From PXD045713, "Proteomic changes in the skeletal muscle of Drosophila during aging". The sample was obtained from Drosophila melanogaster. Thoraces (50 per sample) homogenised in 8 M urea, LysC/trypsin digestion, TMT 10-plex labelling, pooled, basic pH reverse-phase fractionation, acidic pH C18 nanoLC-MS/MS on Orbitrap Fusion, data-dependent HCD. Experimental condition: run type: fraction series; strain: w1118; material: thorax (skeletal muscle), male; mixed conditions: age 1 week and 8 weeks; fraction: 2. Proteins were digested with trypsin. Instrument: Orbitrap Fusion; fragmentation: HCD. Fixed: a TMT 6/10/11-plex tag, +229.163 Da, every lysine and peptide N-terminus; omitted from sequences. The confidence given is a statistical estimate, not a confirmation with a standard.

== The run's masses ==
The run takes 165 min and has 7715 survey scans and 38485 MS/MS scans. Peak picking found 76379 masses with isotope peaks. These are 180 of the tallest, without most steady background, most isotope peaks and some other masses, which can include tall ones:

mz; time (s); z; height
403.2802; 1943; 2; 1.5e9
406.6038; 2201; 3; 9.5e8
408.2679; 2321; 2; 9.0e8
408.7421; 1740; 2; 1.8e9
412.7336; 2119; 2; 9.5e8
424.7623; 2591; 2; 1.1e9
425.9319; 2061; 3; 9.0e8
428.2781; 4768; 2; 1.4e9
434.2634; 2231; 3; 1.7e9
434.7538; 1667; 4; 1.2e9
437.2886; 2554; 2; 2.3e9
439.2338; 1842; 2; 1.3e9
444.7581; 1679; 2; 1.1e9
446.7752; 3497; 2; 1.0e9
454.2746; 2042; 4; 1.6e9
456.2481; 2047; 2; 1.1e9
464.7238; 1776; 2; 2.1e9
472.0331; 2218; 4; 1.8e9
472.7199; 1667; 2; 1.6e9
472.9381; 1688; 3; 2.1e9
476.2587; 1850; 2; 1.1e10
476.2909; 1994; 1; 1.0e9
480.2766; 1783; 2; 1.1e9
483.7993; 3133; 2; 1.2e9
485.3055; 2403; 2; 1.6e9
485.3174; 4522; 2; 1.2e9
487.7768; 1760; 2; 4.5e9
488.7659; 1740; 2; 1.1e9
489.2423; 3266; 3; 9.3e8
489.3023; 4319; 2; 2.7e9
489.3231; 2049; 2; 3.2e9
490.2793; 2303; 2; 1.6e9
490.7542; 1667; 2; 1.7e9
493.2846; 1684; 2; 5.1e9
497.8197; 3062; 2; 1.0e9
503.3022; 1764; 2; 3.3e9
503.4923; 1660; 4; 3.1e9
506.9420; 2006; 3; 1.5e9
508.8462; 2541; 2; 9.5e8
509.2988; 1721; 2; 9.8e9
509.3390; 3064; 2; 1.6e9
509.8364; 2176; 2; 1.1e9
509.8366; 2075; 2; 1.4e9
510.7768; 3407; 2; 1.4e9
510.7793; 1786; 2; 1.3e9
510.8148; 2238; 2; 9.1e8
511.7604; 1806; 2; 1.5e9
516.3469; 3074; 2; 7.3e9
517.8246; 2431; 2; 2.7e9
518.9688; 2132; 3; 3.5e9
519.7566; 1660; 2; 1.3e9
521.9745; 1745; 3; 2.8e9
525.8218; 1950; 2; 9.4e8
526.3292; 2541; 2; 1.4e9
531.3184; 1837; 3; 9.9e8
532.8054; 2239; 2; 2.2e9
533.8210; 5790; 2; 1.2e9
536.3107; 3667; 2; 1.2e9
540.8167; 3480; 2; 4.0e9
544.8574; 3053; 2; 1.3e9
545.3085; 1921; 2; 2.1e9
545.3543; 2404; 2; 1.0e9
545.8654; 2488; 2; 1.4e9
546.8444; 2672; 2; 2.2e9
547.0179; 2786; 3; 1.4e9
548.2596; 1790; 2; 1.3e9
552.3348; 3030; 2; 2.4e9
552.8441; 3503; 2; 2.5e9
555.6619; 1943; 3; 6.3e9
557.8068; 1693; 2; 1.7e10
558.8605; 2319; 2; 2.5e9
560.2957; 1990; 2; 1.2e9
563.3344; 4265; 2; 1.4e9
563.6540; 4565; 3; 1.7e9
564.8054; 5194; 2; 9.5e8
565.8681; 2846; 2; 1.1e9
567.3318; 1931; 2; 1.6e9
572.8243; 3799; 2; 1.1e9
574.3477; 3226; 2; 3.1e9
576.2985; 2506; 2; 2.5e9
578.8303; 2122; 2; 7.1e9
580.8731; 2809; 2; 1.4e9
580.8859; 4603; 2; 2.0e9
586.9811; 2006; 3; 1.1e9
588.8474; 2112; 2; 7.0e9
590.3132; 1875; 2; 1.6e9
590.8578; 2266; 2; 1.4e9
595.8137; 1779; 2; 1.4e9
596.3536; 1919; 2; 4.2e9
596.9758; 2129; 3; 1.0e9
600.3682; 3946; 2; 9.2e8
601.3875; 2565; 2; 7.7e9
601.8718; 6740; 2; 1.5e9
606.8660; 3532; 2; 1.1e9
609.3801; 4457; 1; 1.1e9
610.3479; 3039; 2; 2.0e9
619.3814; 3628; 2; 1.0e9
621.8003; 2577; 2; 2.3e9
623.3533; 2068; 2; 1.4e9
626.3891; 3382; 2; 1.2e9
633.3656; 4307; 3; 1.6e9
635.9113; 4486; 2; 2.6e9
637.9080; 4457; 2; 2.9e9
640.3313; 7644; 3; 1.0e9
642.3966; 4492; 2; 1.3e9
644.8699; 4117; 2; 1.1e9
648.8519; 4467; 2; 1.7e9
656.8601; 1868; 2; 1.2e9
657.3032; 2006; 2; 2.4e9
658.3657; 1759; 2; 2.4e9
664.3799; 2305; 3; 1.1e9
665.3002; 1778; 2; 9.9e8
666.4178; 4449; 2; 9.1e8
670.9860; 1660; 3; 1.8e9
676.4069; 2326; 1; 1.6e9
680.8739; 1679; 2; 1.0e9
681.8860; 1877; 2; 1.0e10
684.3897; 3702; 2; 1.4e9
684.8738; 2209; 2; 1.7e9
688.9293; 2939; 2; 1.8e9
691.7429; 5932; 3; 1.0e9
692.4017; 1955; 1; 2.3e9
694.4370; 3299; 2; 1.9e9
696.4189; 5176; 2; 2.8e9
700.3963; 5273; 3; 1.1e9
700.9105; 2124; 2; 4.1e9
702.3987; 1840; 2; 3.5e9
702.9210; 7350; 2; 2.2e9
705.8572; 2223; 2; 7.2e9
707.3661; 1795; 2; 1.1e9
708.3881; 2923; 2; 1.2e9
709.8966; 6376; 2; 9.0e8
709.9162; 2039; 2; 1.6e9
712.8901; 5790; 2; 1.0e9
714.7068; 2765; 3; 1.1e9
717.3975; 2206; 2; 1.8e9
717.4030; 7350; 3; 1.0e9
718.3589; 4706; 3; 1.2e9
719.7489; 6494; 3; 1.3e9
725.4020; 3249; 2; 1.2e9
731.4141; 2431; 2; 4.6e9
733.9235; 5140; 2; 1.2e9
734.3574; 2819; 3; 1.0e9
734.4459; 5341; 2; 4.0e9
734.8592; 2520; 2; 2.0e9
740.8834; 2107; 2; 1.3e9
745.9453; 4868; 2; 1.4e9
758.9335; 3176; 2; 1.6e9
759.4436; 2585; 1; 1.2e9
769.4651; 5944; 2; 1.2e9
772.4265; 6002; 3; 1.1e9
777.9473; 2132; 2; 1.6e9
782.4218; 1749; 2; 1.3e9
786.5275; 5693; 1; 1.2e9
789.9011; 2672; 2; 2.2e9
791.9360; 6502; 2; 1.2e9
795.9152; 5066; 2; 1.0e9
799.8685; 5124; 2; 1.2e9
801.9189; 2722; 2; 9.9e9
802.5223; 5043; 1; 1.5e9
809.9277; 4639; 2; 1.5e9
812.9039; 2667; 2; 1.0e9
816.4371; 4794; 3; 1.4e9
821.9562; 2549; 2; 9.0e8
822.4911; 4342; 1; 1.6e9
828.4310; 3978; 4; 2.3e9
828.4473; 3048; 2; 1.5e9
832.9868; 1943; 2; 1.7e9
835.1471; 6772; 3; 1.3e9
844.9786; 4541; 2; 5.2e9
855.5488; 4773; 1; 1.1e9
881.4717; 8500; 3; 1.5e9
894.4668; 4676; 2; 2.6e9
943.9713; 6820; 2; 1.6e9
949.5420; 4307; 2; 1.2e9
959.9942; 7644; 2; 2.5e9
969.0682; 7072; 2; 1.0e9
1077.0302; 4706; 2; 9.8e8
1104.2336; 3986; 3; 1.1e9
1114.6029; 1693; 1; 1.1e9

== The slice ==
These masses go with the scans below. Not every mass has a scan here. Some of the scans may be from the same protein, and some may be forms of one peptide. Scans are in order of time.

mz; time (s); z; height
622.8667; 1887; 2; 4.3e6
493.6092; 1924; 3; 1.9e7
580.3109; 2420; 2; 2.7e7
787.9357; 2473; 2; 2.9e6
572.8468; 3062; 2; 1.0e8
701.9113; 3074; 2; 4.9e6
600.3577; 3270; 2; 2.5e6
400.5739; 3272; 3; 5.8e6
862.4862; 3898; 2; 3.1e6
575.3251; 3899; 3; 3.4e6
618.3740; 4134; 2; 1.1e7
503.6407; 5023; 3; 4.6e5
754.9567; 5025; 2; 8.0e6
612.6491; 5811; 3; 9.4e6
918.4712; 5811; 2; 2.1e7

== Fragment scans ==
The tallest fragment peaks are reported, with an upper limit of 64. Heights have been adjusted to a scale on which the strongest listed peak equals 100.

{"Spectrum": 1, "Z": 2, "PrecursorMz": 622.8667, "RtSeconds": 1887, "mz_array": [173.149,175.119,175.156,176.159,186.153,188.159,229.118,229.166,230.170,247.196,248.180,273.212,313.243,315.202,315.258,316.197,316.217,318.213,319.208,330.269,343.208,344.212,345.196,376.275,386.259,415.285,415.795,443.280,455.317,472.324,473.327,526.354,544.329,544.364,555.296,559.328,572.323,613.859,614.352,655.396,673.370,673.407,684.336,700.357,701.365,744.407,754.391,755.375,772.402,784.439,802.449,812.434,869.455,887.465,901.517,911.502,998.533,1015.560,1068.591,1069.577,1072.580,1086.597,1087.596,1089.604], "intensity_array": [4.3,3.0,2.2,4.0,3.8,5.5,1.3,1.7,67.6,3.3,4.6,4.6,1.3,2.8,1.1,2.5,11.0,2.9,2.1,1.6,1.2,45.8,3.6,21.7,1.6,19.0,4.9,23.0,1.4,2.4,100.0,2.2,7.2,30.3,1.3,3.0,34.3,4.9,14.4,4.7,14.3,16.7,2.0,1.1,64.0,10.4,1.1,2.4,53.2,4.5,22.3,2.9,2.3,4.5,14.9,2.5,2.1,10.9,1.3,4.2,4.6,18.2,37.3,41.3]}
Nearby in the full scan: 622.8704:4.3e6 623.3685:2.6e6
Rank 1: NVEEAPK
Estimated probability: 0.99
Protein: TBC1 domain family member 30 (blobby, A0A0B4LH08)
Identified fragments: y_2 (473.33); tag ion (230.17); b_4 (701.37); b_5 (772.40); b_1 (344.21); b_3 (572.32); y_3 (544.36); b_2 (443.28); y_5 (802.45); y_1 (376.28); a_2 (415.29); y_4 (673.41); y_6 (901.52); precursor-NH3²⁺ (614.35); a_4 (673.37); a_1 (316.22); a_5 (744.41); a_3 (544.33); precursor-H2O²⁺ (613.86); y_4-H2O (655.40); y_5-H2O (784.44); b_5-NH3 (755.38); b_6 (869.46); y_3-H2O (526.35); b_4-NH3 (684.34); y_2-H2O (455.32); int(VE) (229.12); b_3-NH3 (555.30); b_5-H2O (754.39)

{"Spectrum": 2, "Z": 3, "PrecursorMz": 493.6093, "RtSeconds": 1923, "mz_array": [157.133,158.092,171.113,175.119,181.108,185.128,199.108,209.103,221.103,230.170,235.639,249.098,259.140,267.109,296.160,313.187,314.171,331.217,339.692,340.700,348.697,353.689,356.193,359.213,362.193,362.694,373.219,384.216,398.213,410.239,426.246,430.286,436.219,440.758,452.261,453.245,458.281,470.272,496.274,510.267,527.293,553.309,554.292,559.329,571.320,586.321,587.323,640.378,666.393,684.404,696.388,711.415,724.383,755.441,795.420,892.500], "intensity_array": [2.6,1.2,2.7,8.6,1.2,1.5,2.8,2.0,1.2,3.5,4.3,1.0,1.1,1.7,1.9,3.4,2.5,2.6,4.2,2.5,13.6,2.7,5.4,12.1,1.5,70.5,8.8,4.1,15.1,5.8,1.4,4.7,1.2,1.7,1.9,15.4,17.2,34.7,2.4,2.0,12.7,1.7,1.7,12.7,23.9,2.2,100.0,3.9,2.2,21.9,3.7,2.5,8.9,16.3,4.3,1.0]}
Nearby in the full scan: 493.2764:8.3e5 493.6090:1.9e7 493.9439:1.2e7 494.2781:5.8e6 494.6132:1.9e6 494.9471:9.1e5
Rank 1: EVEHAITPPTR
Estimated probability: 0.99
Protein: Uncharacterized protein, isoform D (Dmel\CG18304, M9PCE3)
Identified fragments: b_3 (587.32); b_4²⁺ (362.69); y_4 (470.27); y_5 (571.32); y_6 (684.40); b_2 (458.28); y_7 (755.44); y_4-NH3 (453.25); b_5²⁺ (398.21); a_3 (559.33); b_1 (359.21); b_4 (724.38); y_3 (373.22); y_1 (175.12); y_3-NH3 (356.19); a_2 (430.29); b_5 (795.42); y_4²⁺ (235.64); a_4 (696.39); tag ion (230.17); int(TP) (199.11); int(TP-CO) (171.11); b_4-H2O²⁺ (353.69); int(AI-CO) (157.13); a_1 (331.22); b_7-H2O²⁺ (496.27); y_6-H2O (666.39); int(HA) (209.10); int(TPP) (296.16); y_4-H2O (452.26); int(EH) (267.11); y_5-H2O (553.31); y_5-NH3 (554.29); int(AI) (185.13); y_1-NH3 (158.09); int(HA-CO) (181.11); y_2-NH3 (259.14); int(EH-H2O) (249.10); y_8 (892.50)

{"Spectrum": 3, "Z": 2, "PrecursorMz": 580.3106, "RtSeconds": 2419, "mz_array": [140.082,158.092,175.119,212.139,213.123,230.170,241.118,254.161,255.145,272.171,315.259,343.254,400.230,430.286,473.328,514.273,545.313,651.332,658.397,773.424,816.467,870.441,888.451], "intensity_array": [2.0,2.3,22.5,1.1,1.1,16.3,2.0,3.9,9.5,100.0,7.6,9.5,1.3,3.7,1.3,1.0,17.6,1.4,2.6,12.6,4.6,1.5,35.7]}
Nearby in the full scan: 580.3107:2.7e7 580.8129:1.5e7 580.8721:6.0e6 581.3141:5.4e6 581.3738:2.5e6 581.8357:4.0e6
Rank 1: ISDLDDPR
Estimated probability: 0.98
Protein: Oxysterol-binding protein (CG1513-RA, D3DMG7)
Identified fragments: y_2 (272.17); b_6 (888.45); y_1 (175.12); b_3 (545.31); tag ion (230.17); b_5 (773.42); b_1 (343.25); y_2-NH3 (255.15); a_1 (315.26); y_2-H2O (254.16); b_2 (430.29); b_4 (658.40); y_1-NH3 (158.09); b_6-H2O (870.44)

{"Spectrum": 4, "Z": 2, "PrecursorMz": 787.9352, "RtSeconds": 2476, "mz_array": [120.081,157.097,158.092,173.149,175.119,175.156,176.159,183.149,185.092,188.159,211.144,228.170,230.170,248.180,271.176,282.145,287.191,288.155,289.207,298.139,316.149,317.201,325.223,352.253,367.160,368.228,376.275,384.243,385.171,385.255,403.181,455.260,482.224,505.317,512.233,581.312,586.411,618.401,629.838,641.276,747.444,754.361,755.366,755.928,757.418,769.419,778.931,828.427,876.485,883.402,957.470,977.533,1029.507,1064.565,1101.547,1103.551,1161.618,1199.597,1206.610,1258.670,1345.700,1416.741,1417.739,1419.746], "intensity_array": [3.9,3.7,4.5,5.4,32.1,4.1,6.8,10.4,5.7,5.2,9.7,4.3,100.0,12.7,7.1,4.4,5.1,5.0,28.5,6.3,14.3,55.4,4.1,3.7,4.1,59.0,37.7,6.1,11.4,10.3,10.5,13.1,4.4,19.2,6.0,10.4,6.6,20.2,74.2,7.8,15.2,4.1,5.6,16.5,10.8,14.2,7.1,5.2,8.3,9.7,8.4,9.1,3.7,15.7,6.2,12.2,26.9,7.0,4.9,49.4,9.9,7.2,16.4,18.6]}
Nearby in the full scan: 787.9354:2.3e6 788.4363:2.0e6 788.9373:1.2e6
Rank 1: SPPSTEELEK
Estimated probability: 0.99
Protein: TBC1 domain family member 30 (blobby, A0A0B4LH08)
Identified fragments: tag ion (230.17); y_9²⁺ (629.84); b_1 (317.20); y_9 (1258.67); y_1 (376.28); a_1 (289.21); y_8 (1161.62); y_3 (618.40); y_2 (505.32); y_7 (1064.57); y_4 (747.44); y_8²⁺ (581.31); y_6 (977.53); b_7 (957.47); y_5 (876.49); int(PPSTEE) (641.28); precursor-H2O²⁺ (778.93); b_9 (1199.60); int(PPSTE) (512.23); int(PS) (185.09); b_6 (828.43); int(PPS) (282.15); int(PS-CO) (157.10)

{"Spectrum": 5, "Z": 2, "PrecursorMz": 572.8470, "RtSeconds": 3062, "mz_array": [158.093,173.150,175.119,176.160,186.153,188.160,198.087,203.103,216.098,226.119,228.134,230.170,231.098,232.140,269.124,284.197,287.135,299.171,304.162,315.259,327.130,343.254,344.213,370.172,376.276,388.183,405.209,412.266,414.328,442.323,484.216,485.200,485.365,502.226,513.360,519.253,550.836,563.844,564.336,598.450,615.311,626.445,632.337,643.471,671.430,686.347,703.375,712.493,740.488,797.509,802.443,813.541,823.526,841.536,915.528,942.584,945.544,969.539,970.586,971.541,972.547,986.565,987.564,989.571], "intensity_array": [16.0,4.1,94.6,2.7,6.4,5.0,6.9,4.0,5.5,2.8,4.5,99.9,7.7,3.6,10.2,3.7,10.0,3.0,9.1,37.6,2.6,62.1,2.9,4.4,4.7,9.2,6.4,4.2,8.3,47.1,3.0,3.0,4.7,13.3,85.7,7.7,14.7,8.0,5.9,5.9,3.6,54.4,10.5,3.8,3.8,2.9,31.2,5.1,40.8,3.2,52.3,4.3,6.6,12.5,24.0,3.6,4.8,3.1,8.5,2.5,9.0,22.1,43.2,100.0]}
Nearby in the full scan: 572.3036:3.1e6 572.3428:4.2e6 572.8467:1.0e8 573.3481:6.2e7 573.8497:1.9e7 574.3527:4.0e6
Rank 1: LVALNTER
Estimated probability: 0.99
Protein: Small ribosomal subunit protein bS16m (mRpS16, Q9V6Y3)
Identified fragments: tag ion (230.17); y_1 (175.12); b_3 (513.36); b_1 (343.25); b_4 (626.45); y_7 (802.44); b_2 (442.32); b_5 (740.49); a_1 (315.26); y_6 (703.38); y_1-NH3 (158.09); y_4-NH3 (502.23); b_6 (841.54); y_5 (632.34); y_2-NH3 (287.14); y_3-NH3 (388.18); y_2 (304.16); b_7 (970.59); a_2 (414.33); precursor-H2O²⁺ (563.84); y_4 (519.25); int(TE) (231.10); int(NT-H2O) (198.09); b_6-H2O (823.53); y_3 (405.21); precursor-NH3²⁺ (564.34); a_4 (598.45); int(NT) (216.10); a_5 (712.49); a_3 (485.37); int(LN) (228.13); a_6 (813.54); int(TE-CO) (203.10); int(VAL) (284.20); a_7 (942.58); y_5-NH3 (615.31); int(ALN) (299.17); y_6-NH3 (686.35)

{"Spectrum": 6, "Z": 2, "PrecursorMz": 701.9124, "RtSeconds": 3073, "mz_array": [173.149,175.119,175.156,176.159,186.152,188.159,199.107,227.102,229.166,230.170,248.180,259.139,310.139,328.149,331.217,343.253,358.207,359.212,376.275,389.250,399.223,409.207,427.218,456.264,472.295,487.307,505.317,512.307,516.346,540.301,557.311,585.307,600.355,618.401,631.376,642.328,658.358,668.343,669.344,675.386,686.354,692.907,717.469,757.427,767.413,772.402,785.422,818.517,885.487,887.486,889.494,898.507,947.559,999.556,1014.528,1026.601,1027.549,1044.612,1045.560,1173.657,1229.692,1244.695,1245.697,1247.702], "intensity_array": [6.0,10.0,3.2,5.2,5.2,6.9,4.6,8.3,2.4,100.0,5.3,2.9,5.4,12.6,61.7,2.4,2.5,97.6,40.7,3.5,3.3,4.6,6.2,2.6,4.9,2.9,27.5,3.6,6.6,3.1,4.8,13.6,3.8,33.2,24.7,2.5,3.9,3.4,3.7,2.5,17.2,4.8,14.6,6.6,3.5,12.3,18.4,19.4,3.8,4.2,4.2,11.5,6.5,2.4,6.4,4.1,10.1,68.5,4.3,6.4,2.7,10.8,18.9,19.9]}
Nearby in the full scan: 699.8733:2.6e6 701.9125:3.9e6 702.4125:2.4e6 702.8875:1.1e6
Rank 1: EPETVLEK
Estimated probability: 0.99
Protein: Kismet, isoform C (kis, B7Z002)
Identified fragments: tag ion (230.17); b_1 (359.21); y_7 (1044.61); a_1 (331.22); y_1 (376.28); y_3 (618.40); y_2 (505.32); y_5 (818.52); b_5 (785.42); b_4 (686.35); y_4 (717.47); b_3 (585.31); int(PET) (328.15); b_6 (898.51); b_7 (1027.55); int(PE) (227.10); a_5 (757.43); y_6 (947.56); int(PETV) (427.22); int(PET-H2O) (310.14); precursor-H2O²⁺ (692.91); a_3 (557.31); int(PE-CO) (199.11); y_7-H2O (1026.60); a_4 (658.36); int(PETVLE) (669.34); b_5-H2O (767.41); b_4-H2O (668.34); int(PETVL) (540.30); y_2-H2O (487.31); b_2 (456.26); a_7 (999.56)
Probable second peptide in the scan: EIQGDLEITR/2 at m/z 701.89, with y_1 (175.12); y_3 (389.25); b_2 (472.30); b_3 (600.36); y_5 (631.38); b_5 (772.40); b_6 (885.49); b_7 (1014.53)

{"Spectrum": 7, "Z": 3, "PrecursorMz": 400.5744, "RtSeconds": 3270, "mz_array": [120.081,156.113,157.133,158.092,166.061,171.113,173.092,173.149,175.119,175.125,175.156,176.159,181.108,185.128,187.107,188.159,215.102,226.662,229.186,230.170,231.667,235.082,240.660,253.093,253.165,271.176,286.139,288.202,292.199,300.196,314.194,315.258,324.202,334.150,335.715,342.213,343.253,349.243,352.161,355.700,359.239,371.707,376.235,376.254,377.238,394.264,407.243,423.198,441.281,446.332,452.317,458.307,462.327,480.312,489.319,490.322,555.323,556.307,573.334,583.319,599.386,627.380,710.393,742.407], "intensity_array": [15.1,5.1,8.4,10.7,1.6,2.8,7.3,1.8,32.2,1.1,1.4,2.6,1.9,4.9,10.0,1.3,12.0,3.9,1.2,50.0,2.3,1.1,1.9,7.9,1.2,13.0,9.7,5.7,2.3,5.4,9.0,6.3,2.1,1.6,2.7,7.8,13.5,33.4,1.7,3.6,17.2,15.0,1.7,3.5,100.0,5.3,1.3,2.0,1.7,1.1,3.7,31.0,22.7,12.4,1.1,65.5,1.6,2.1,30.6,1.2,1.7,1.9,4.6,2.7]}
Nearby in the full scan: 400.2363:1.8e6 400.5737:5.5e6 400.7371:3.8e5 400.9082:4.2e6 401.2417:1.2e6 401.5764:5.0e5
Rank 1: FIHDVALR
Estimated probability: 0.99
Protein: Protein retinal degeneration B (rdgB, P43125)
Identified fragments: b_1 (377.24); b_2 (490.32); tag ion (230.17); a_1 (349.24); y_1 (175.12); y_4 (458.31); y_5 (573.33); a_2 (462.33); y_3 (359.24); immonium F (120.08); b_4²⁺ (371.71); y_2-NH3 (271.18); int(DV) (215.10); y_1-NH3 (158.09); int(DV-CO) (187.11); int(DVA) (286.14); b_3²⁺ (314.19); int(AL-CO) (157.13); int(HD) (253.09); y_3-NH3 (342.21); y_2 (288.20); int(AL) (185.13); y_6 (710.39); y_6²⁺ (355.70); int(VA) (171.11); b_4 (742.41); y_5-NH3 (556.31); int(HDVA) (423.20); b_3 (627.38); y_4-NH3 (441.28); a_3 (599.39); int(HDV) (352.16); y_5-H2O (555.32)

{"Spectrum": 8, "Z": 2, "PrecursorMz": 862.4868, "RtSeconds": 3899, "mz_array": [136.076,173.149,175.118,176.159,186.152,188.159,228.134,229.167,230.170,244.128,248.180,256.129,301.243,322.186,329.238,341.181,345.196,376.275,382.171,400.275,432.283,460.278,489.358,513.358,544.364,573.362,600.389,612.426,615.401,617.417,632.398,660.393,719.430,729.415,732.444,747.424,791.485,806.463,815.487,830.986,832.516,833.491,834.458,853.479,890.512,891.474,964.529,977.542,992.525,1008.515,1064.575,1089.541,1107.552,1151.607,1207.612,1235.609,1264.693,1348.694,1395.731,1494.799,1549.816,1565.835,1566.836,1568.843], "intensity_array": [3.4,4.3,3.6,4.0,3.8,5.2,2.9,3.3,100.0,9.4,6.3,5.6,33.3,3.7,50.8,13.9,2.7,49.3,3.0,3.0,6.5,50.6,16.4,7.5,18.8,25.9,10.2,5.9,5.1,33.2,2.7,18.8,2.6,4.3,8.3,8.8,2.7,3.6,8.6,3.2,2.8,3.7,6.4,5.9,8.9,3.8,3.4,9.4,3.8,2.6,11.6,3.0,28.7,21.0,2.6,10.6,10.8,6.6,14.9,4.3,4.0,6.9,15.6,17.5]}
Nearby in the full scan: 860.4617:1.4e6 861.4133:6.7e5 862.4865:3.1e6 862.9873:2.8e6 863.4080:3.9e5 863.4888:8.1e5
Rank 1: VMLSSSGTDQLK
Estimated probability: 0.99
Protein: Uncharacterized protein, isoform D (Dmel\CG18304, M9PCE3)
Identified fragments: tag ion (230.17); b_1 (329.24); b_2 (460.28); y_1 (376.28); a_1 (301.24); y_3 (617.42); b_9 (1107.55); b_3 (573.36); y_9 (1151.61); b_4 (660.39); y_2 (489.36); y_11 (1395.73); y_8 (1064.58); y_10 (1264.69); b_10 (1235.61); y_3-NH3 (600.39); y_7 (977.54); y_6 (890.51); b_5 (747.42); y_5-H2O (815.49); y_4 (732.44); b_11 (1348.69); a_2 (432.28); b_6 (834.46); precursor-H2O²⁺ (853.48); b_5-H2O (729.42); b_8 (992.53); b_7 (891.47); y_5 (833.49); a_6 (806.46); a_8 (964.53); b_9-H2O (1089.54); a_4 (632.40); a_10 (1207.61); a_5 (719.43)

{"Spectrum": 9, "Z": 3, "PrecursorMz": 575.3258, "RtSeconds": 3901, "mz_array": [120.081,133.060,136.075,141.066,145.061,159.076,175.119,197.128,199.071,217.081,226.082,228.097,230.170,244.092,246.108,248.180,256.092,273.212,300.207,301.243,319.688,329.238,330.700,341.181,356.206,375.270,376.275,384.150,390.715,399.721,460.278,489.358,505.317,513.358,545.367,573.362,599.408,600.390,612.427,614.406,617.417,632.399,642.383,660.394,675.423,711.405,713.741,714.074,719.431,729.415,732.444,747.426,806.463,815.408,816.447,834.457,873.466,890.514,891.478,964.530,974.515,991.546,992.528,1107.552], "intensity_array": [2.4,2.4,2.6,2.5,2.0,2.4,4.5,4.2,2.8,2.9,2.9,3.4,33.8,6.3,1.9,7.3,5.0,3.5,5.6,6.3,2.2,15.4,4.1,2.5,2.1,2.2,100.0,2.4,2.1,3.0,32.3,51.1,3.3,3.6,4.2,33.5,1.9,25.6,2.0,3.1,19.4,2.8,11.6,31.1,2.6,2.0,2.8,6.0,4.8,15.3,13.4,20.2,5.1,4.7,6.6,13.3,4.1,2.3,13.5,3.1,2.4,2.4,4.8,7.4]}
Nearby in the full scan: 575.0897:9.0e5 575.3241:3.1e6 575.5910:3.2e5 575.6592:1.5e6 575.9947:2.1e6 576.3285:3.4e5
Same neutral mass as scan 8, at another charge and at about the same time. Shared peaks include scan 8's b_7, b_8, b_9, y_1, y_2, y_3, y_4 and y_6.
Rank 1: VMLSSSGTDQLK
Estimated probability: 0.99
Protein: Uncharacterized protein, isoform D (Dmel\CG18304, M9PCE3)
Identified fragments: y_1 (376.28); y_2 (489.36); tag ion (230.17); b_3 (573.36); b_2 (460.28); b_4 (660.39); y_3-NH3 (600.39); b_5 (747.43); y_3 (617.42); b_1 (329.24); b_5-H2O (729.42); b_7 (891.48); y_4 (732.44); b_6 (834.46); b_4-H2O (642.38); b_9 (1107.55); b_6-H2O (816.45); int(DQ) (244.09); a_1 (301.24); a_6 (806.46); b_8 (992.53); a_5 (719.43); a_3 (545.37); b_7-H2O (873.47); int(SGT-H2O) (228.10); a_8 (964.53); int(TD) (217.08); int(TD-H2O) (199.07); a_4 (632.40); int(GT-H2O) (141.07); b_8-H2O (974.52); int(GT) (159.08); y_6 (890.51); int(SG) (145.06); y_3-H2O (599.41); int(SGT) (246.11)

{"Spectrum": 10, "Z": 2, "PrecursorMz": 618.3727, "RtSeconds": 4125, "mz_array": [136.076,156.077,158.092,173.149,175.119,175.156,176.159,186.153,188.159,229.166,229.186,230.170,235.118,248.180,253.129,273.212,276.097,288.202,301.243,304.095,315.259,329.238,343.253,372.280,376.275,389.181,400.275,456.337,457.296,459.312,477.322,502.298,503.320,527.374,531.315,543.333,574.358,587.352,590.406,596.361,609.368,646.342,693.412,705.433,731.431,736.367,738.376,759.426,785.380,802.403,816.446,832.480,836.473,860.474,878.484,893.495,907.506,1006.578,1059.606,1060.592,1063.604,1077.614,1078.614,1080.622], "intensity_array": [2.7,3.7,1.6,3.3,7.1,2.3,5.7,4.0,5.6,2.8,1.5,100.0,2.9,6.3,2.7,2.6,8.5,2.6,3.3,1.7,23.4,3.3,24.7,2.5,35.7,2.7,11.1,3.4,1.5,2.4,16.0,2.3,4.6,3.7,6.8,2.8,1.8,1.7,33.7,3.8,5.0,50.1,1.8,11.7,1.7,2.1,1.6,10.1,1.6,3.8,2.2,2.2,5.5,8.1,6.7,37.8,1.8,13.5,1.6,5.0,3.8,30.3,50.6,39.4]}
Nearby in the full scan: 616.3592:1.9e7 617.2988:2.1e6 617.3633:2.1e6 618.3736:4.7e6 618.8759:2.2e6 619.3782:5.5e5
Rank 1: IGMDLTK
Estimated probability: 0.99
Protein: Oxysterol-binding protein (CG1513-RA, D3DMG7)
Identified fragments: tag ion (230.17); b_4 (646.34); y_6 (893.50); y_1 (376.28); y_3 (590.41); b_1 (343.25); a_1 (315.26); y_2 (477.32); y_4 (705.43); b_2 (400.28); b_5 (759.43); b_6 (860.47); b_3 (531.32); y_5 (836.47); precursor-H2O²⁺ (609.37); a_3 (503.32); a_2 (372.28); y_2-H2O (459.31); a_6 (832.48); int(GMD) (304.10); a_5 (731.43)

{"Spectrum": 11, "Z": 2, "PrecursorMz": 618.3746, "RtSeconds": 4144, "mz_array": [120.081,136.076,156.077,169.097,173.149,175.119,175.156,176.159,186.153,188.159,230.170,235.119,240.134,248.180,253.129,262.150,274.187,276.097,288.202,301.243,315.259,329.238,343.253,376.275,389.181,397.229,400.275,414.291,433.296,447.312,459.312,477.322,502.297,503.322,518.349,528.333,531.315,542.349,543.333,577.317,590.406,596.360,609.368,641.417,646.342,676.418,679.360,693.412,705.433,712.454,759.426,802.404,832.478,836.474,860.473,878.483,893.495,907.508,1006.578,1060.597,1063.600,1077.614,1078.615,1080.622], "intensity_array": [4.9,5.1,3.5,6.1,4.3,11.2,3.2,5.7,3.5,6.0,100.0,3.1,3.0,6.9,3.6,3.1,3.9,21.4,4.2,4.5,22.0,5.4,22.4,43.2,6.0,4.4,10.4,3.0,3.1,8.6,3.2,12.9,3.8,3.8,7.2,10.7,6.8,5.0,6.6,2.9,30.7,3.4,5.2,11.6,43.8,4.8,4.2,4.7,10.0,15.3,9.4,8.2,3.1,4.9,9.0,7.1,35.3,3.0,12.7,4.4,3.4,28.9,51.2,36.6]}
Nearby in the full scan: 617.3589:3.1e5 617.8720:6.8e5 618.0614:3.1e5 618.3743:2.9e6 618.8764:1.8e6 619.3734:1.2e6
The same precursor as scan 10 and at about the same time. Recurring here: scan 10's b_5, b_6, y_1, y_2, y_3, y_4, y_5 and y_6.
Rank 1: IGMDLTK
Estimated probability: 0.99
Protein: Oxysterol-binding protein (CG1513-RA, D3DMG7)
Identified fragments: tag ion (230.17); b_4 (646.34); y_1 (376.28); y_6 (893.50); y_3 (590.41); b_1 (343.25); a_1 (315.26); y_2 (477.32); b_2 (400.28); y_4 (705.43); b_5 (759.43); b_6 (860.47); b_3 (531.32); precursor-H2O²⁺ (609.37); y_5 (836.47); a_3 (503.32); y_2-H2O (459.31); a_6 (832.48)

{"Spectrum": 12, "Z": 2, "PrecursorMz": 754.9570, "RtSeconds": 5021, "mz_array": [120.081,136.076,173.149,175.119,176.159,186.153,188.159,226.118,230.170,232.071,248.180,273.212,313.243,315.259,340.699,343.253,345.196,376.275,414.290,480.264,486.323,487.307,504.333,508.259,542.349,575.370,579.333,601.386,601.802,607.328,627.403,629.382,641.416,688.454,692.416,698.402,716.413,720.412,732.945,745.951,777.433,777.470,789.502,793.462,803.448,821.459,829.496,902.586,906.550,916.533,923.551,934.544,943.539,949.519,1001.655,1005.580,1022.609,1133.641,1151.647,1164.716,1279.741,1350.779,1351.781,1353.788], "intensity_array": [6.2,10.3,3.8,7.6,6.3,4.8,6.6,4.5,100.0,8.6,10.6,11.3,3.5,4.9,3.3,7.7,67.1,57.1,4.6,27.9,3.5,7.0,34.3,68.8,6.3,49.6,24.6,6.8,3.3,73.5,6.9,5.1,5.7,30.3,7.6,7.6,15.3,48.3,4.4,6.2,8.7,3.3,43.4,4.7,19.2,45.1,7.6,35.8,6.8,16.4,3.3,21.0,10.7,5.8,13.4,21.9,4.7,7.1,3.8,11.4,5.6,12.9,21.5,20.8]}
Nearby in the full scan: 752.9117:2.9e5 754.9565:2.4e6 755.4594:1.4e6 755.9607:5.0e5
Rank 1: DYVLTLAQK
Estimated probability: 0.99
Protein: ABC transporter (Atet, Q9UAF0)
Identified fragments: tag ion (230.17); b_3 (607.33); b_2 (508.26); b_1 (345.20); y_1 (376.28); y_3 (575.37); b_4 (720.41); b_5 (821.46); y_5 (789.50); y_6 (902.59); y_2 (504.33); y_4 (688.45); a_2 (480.26); a_3 (579.33); b_7 (1005.58); b_6 (934.54); b_5-H2O (803.45); b_6-H2O (916.53); y_7 (1001.66); y_8 (1164.72); immonium Y (136.08); a_4 (692.42); b_8 (1133.64); y_2-NH3 (487.31); a_6 (906.55); precursor-H2O²⁺ (745.95); a_5 (793.46); y_2-H2O (486.32)

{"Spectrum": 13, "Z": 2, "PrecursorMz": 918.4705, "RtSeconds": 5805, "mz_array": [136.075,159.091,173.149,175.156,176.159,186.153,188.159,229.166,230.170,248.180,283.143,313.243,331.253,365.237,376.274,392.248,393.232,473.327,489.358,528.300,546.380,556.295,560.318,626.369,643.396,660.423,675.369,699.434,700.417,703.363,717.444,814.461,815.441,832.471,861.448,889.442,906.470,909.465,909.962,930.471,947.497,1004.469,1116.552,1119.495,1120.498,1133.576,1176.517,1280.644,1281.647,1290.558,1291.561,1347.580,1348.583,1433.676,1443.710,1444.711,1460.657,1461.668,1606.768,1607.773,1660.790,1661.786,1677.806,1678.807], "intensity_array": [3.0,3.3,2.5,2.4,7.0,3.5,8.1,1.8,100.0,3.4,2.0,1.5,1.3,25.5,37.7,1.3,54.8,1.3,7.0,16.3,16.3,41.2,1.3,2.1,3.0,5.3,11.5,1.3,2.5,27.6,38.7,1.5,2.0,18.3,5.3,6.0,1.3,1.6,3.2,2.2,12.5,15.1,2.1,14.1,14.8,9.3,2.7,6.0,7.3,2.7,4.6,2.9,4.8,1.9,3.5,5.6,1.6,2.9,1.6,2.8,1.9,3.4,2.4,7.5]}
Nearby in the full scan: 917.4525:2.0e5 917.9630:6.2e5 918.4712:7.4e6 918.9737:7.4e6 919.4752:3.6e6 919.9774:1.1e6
Rank 1: YYFWDDGNGLK
Estimated probability: 0.99
Protein: Signal peptidase complex subunit 3 (Spase22-23, Q9VCA9)
Identified fragments: tag ion (230.17); b_1 (393.23); b_2 (556.30); y_5 (717.44); y_1 (376.27); b_3 (703.36); a_1 (365.24); y_6 (832.47); y_3 (546.38); a_2 (528.30); b_5 (1004.47); b_6+i (1120.50); b_6 (1119.50); y_7 (947.50); a_3 (675.37); y_8 (1133.58); y_9+i (1281.65); y_2 (489.36); b_4 (889.44); y_9 (1280.64); y_10+i (1444.71); a_4 (861.45); y_4 (660.42); b_9+i (1348.58); y_10 (1443.71); immonium W (159.09); precursor-NH3²⁺ (909.96); y_4-NH3 (643.40); immonium Y (136.08); b_9 (1347.58); b_10+i (1461.67); b_8 (1290.56); b_7 (1176.52); y_5-NH3 (700.42); y_7-NH3 (930.47); y_8-NH3 (1116.55); y_6-NH3 (815.44); b_10 (1460.66); precursor-H2O²⁺ (909.47); y_6-H2O (814.46)

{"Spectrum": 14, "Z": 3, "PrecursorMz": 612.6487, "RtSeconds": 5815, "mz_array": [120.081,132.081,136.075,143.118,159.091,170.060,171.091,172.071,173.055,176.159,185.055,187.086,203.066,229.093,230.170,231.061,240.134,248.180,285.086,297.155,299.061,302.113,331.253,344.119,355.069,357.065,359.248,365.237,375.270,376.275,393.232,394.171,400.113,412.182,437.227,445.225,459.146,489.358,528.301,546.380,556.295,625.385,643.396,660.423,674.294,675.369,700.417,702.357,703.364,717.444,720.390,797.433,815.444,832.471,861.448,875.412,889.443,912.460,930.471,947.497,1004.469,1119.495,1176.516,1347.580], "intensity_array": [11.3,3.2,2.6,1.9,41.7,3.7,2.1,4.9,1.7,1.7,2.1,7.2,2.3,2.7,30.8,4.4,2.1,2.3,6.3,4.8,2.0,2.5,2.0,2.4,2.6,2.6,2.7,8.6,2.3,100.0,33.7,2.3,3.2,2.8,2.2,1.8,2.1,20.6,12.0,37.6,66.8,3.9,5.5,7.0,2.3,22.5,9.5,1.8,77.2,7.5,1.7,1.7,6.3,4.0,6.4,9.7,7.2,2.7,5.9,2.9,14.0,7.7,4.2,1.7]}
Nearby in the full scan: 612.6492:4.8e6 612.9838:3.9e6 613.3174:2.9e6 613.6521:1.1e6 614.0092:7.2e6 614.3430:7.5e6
The same neutral mass as scan 13, at another charge and at about the same time. Recurring here: scan 13's b_9, y_1, y_2, y_3, y_4, y_5, y_6 and y_7.
Rank 1: YYFWDDGNGLK
Estimated probability: 0.99
Protein: Signal peptidase complex subunit 3 (Spase22-23, Q9VCA9)
Identified fragments: y_1 (376.28); b_3 (703.36); b_2 (556.30); immonium W (159.09); y_3 (546.38); b_1 (393.23); tag ion (230.17); a_3 (675.37); y_2 (489.36); b_5 (1004.47); a_2 (528.30); immonium F (120.08); y_5-NH3 (700.42); a_1 (365.24); b_6 (1119.50); y_5 (717.44); b_4 (889.44); y_4 (660.42); a_4 (861.45); y_6-NH3 (815.44); y_7-NH3 (930.47); y_4-NH3 (643.40); int(GN) (172.07); int(DD) (231.06); b_7 (1176.52); y_6 (832.47); y_7 (947.50); int(GNG) (229.09); y_1-NH3 (359.25); immonium Y (136.08); int(WD) (302.11); int(DGNG) (344.12); int(DD-CO) (203.07); int(DG) (173.06); b_9 (1347.58)

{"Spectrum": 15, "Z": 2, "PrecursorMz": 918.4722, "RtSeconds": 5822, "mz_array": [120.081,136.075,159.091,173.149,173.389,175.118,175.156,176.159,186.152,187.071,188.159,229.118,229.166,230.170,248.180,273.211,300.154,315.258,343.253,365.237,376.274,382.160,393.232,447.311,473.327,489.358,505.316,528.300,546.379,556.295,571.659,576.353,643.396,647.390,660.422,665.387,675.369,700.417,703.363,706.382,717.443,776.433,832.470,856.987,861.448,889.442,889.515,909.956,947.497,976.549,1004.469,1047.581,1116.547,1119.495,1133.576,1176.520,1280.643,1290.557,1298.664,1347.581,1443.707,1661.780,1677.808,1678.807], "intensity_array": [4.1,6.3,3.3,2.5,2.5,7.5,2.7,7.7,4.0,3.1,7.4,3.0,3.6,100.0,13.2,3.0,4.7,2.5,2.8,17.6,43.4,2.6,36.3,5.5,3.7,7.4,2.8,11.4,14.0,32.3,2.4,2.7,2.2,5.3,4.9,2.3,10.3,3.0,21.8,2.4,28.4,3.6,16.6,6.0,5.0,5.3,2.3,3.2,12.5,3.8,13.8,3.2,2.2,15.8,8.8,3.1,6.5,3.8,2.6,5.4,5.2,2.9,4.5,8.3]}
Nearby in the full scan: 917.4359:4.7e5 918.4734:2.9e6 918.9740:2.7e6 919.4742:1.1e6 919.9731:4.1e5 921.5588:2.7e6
Same precursor as scan 13 and at about the same time. Shared peaks include scan 13's y_3, y_4, y_5, y_6, y_7, y_8, y_9 and y_10.
Rank 1: YYFWDDGNGLK
Estimated probability: 0.99
Protein: Signal peptidase complex subunit 3 (Spase22-23, Q9VCA9)
Identified fragments: tag ion (230.17); y_1 (376.27); b_1 (393.23); b_2 (556.30); y_5 (717.44); b_3 (703.36); a_1 (365.24); y_6 (832.47); b_6 (1119.50); y_3 (546.38); b_5 (1004.47); y_7 (947.50); a_2 (528.30); a_3 (675.37); y_8 (1133.58); y_2 (489.36); y_9 (1280.64); immonium Y (136.08); b_9 (1347.58); b_4 (889.44); y_10 (1443.71); a_4 (861.45); y_4 (660.42); immonium F (120.08); b_8 (1290.56); immonium W (159.09); precursor-NH3²⁺ (909.96); b_7 (1176.52); y_5-NH3 (700.42); y_8-NH3 (1116.55); y_4-NH3 (643.40)

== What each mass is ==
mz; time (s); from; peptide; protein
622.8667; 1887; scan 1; NVEEAPK; blobby
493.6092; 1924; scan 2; EVEHAITPPTR; Uncharacterized protein, isoform D (M9PCE3)
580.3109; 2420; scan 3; ISDLDDPR; Oxysterol-binding protein (D3DMG7)
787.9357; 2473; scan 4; SPPSTEELEK; blobby
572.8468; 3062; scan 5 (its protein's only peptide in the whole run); LVALNTER; mRpS16 (rests on one peptide)
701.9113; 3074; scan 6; EPETVLEK; kis
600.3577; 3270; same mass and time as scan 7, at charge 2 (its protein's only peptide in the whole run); FIHDVALR; rdgB (rests on one peptide)
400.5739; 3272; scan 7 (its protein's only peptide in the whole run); FIHDVALR; rdgB (rests on one peptide)
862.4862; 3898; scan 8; VMLSSSGTDQLK; Uncharacterized protein, isoform D (M9PCE3)
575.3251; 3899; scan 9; VMLSSSGTDQLK; Uncharacterized protein, isoform D (M9PCE3)
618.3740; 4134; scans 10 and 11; IGMDLTK; Oxysterol-binding protein (D3DMG7)
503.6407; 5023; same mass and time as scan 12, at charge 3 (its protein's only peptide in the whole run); DYVLTLAQK; Atet (rests on one peptide)
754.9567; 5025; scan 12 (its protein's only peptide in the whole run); DYVLTLAQK; Atet (rests on one peptide)
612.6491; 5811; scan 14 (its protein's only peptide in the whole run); YYFWDDGNGLK; Spase22-23 (rests on one peptide)
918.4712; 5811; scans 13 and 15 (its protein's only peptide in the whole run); YYFWDDGNGLK; Spase22-23 (rests on one peptide)

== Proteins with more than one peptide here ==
- Scans 1 and 4: 2 peptides of TBC1 domain family member 30 (blobby, A0A0B4LH08). These scans cover residues 1390-1399 and 1474-1480 of its 3213 residues.
- Scans 2, 8 and 9: 2 peptides of Uncharacterized protein, isoform D (Dmel\CG18304, M9PCE3). These scans cover residues 154-164 and 962-973 of its 1901 residues.
- Scans 3, 10 and 11: 2 peptides of Oxysterol-binding protein (CG1513-RA, D3DMG7). These scans cover residues 428-434 and 464-471 of its 784 residues.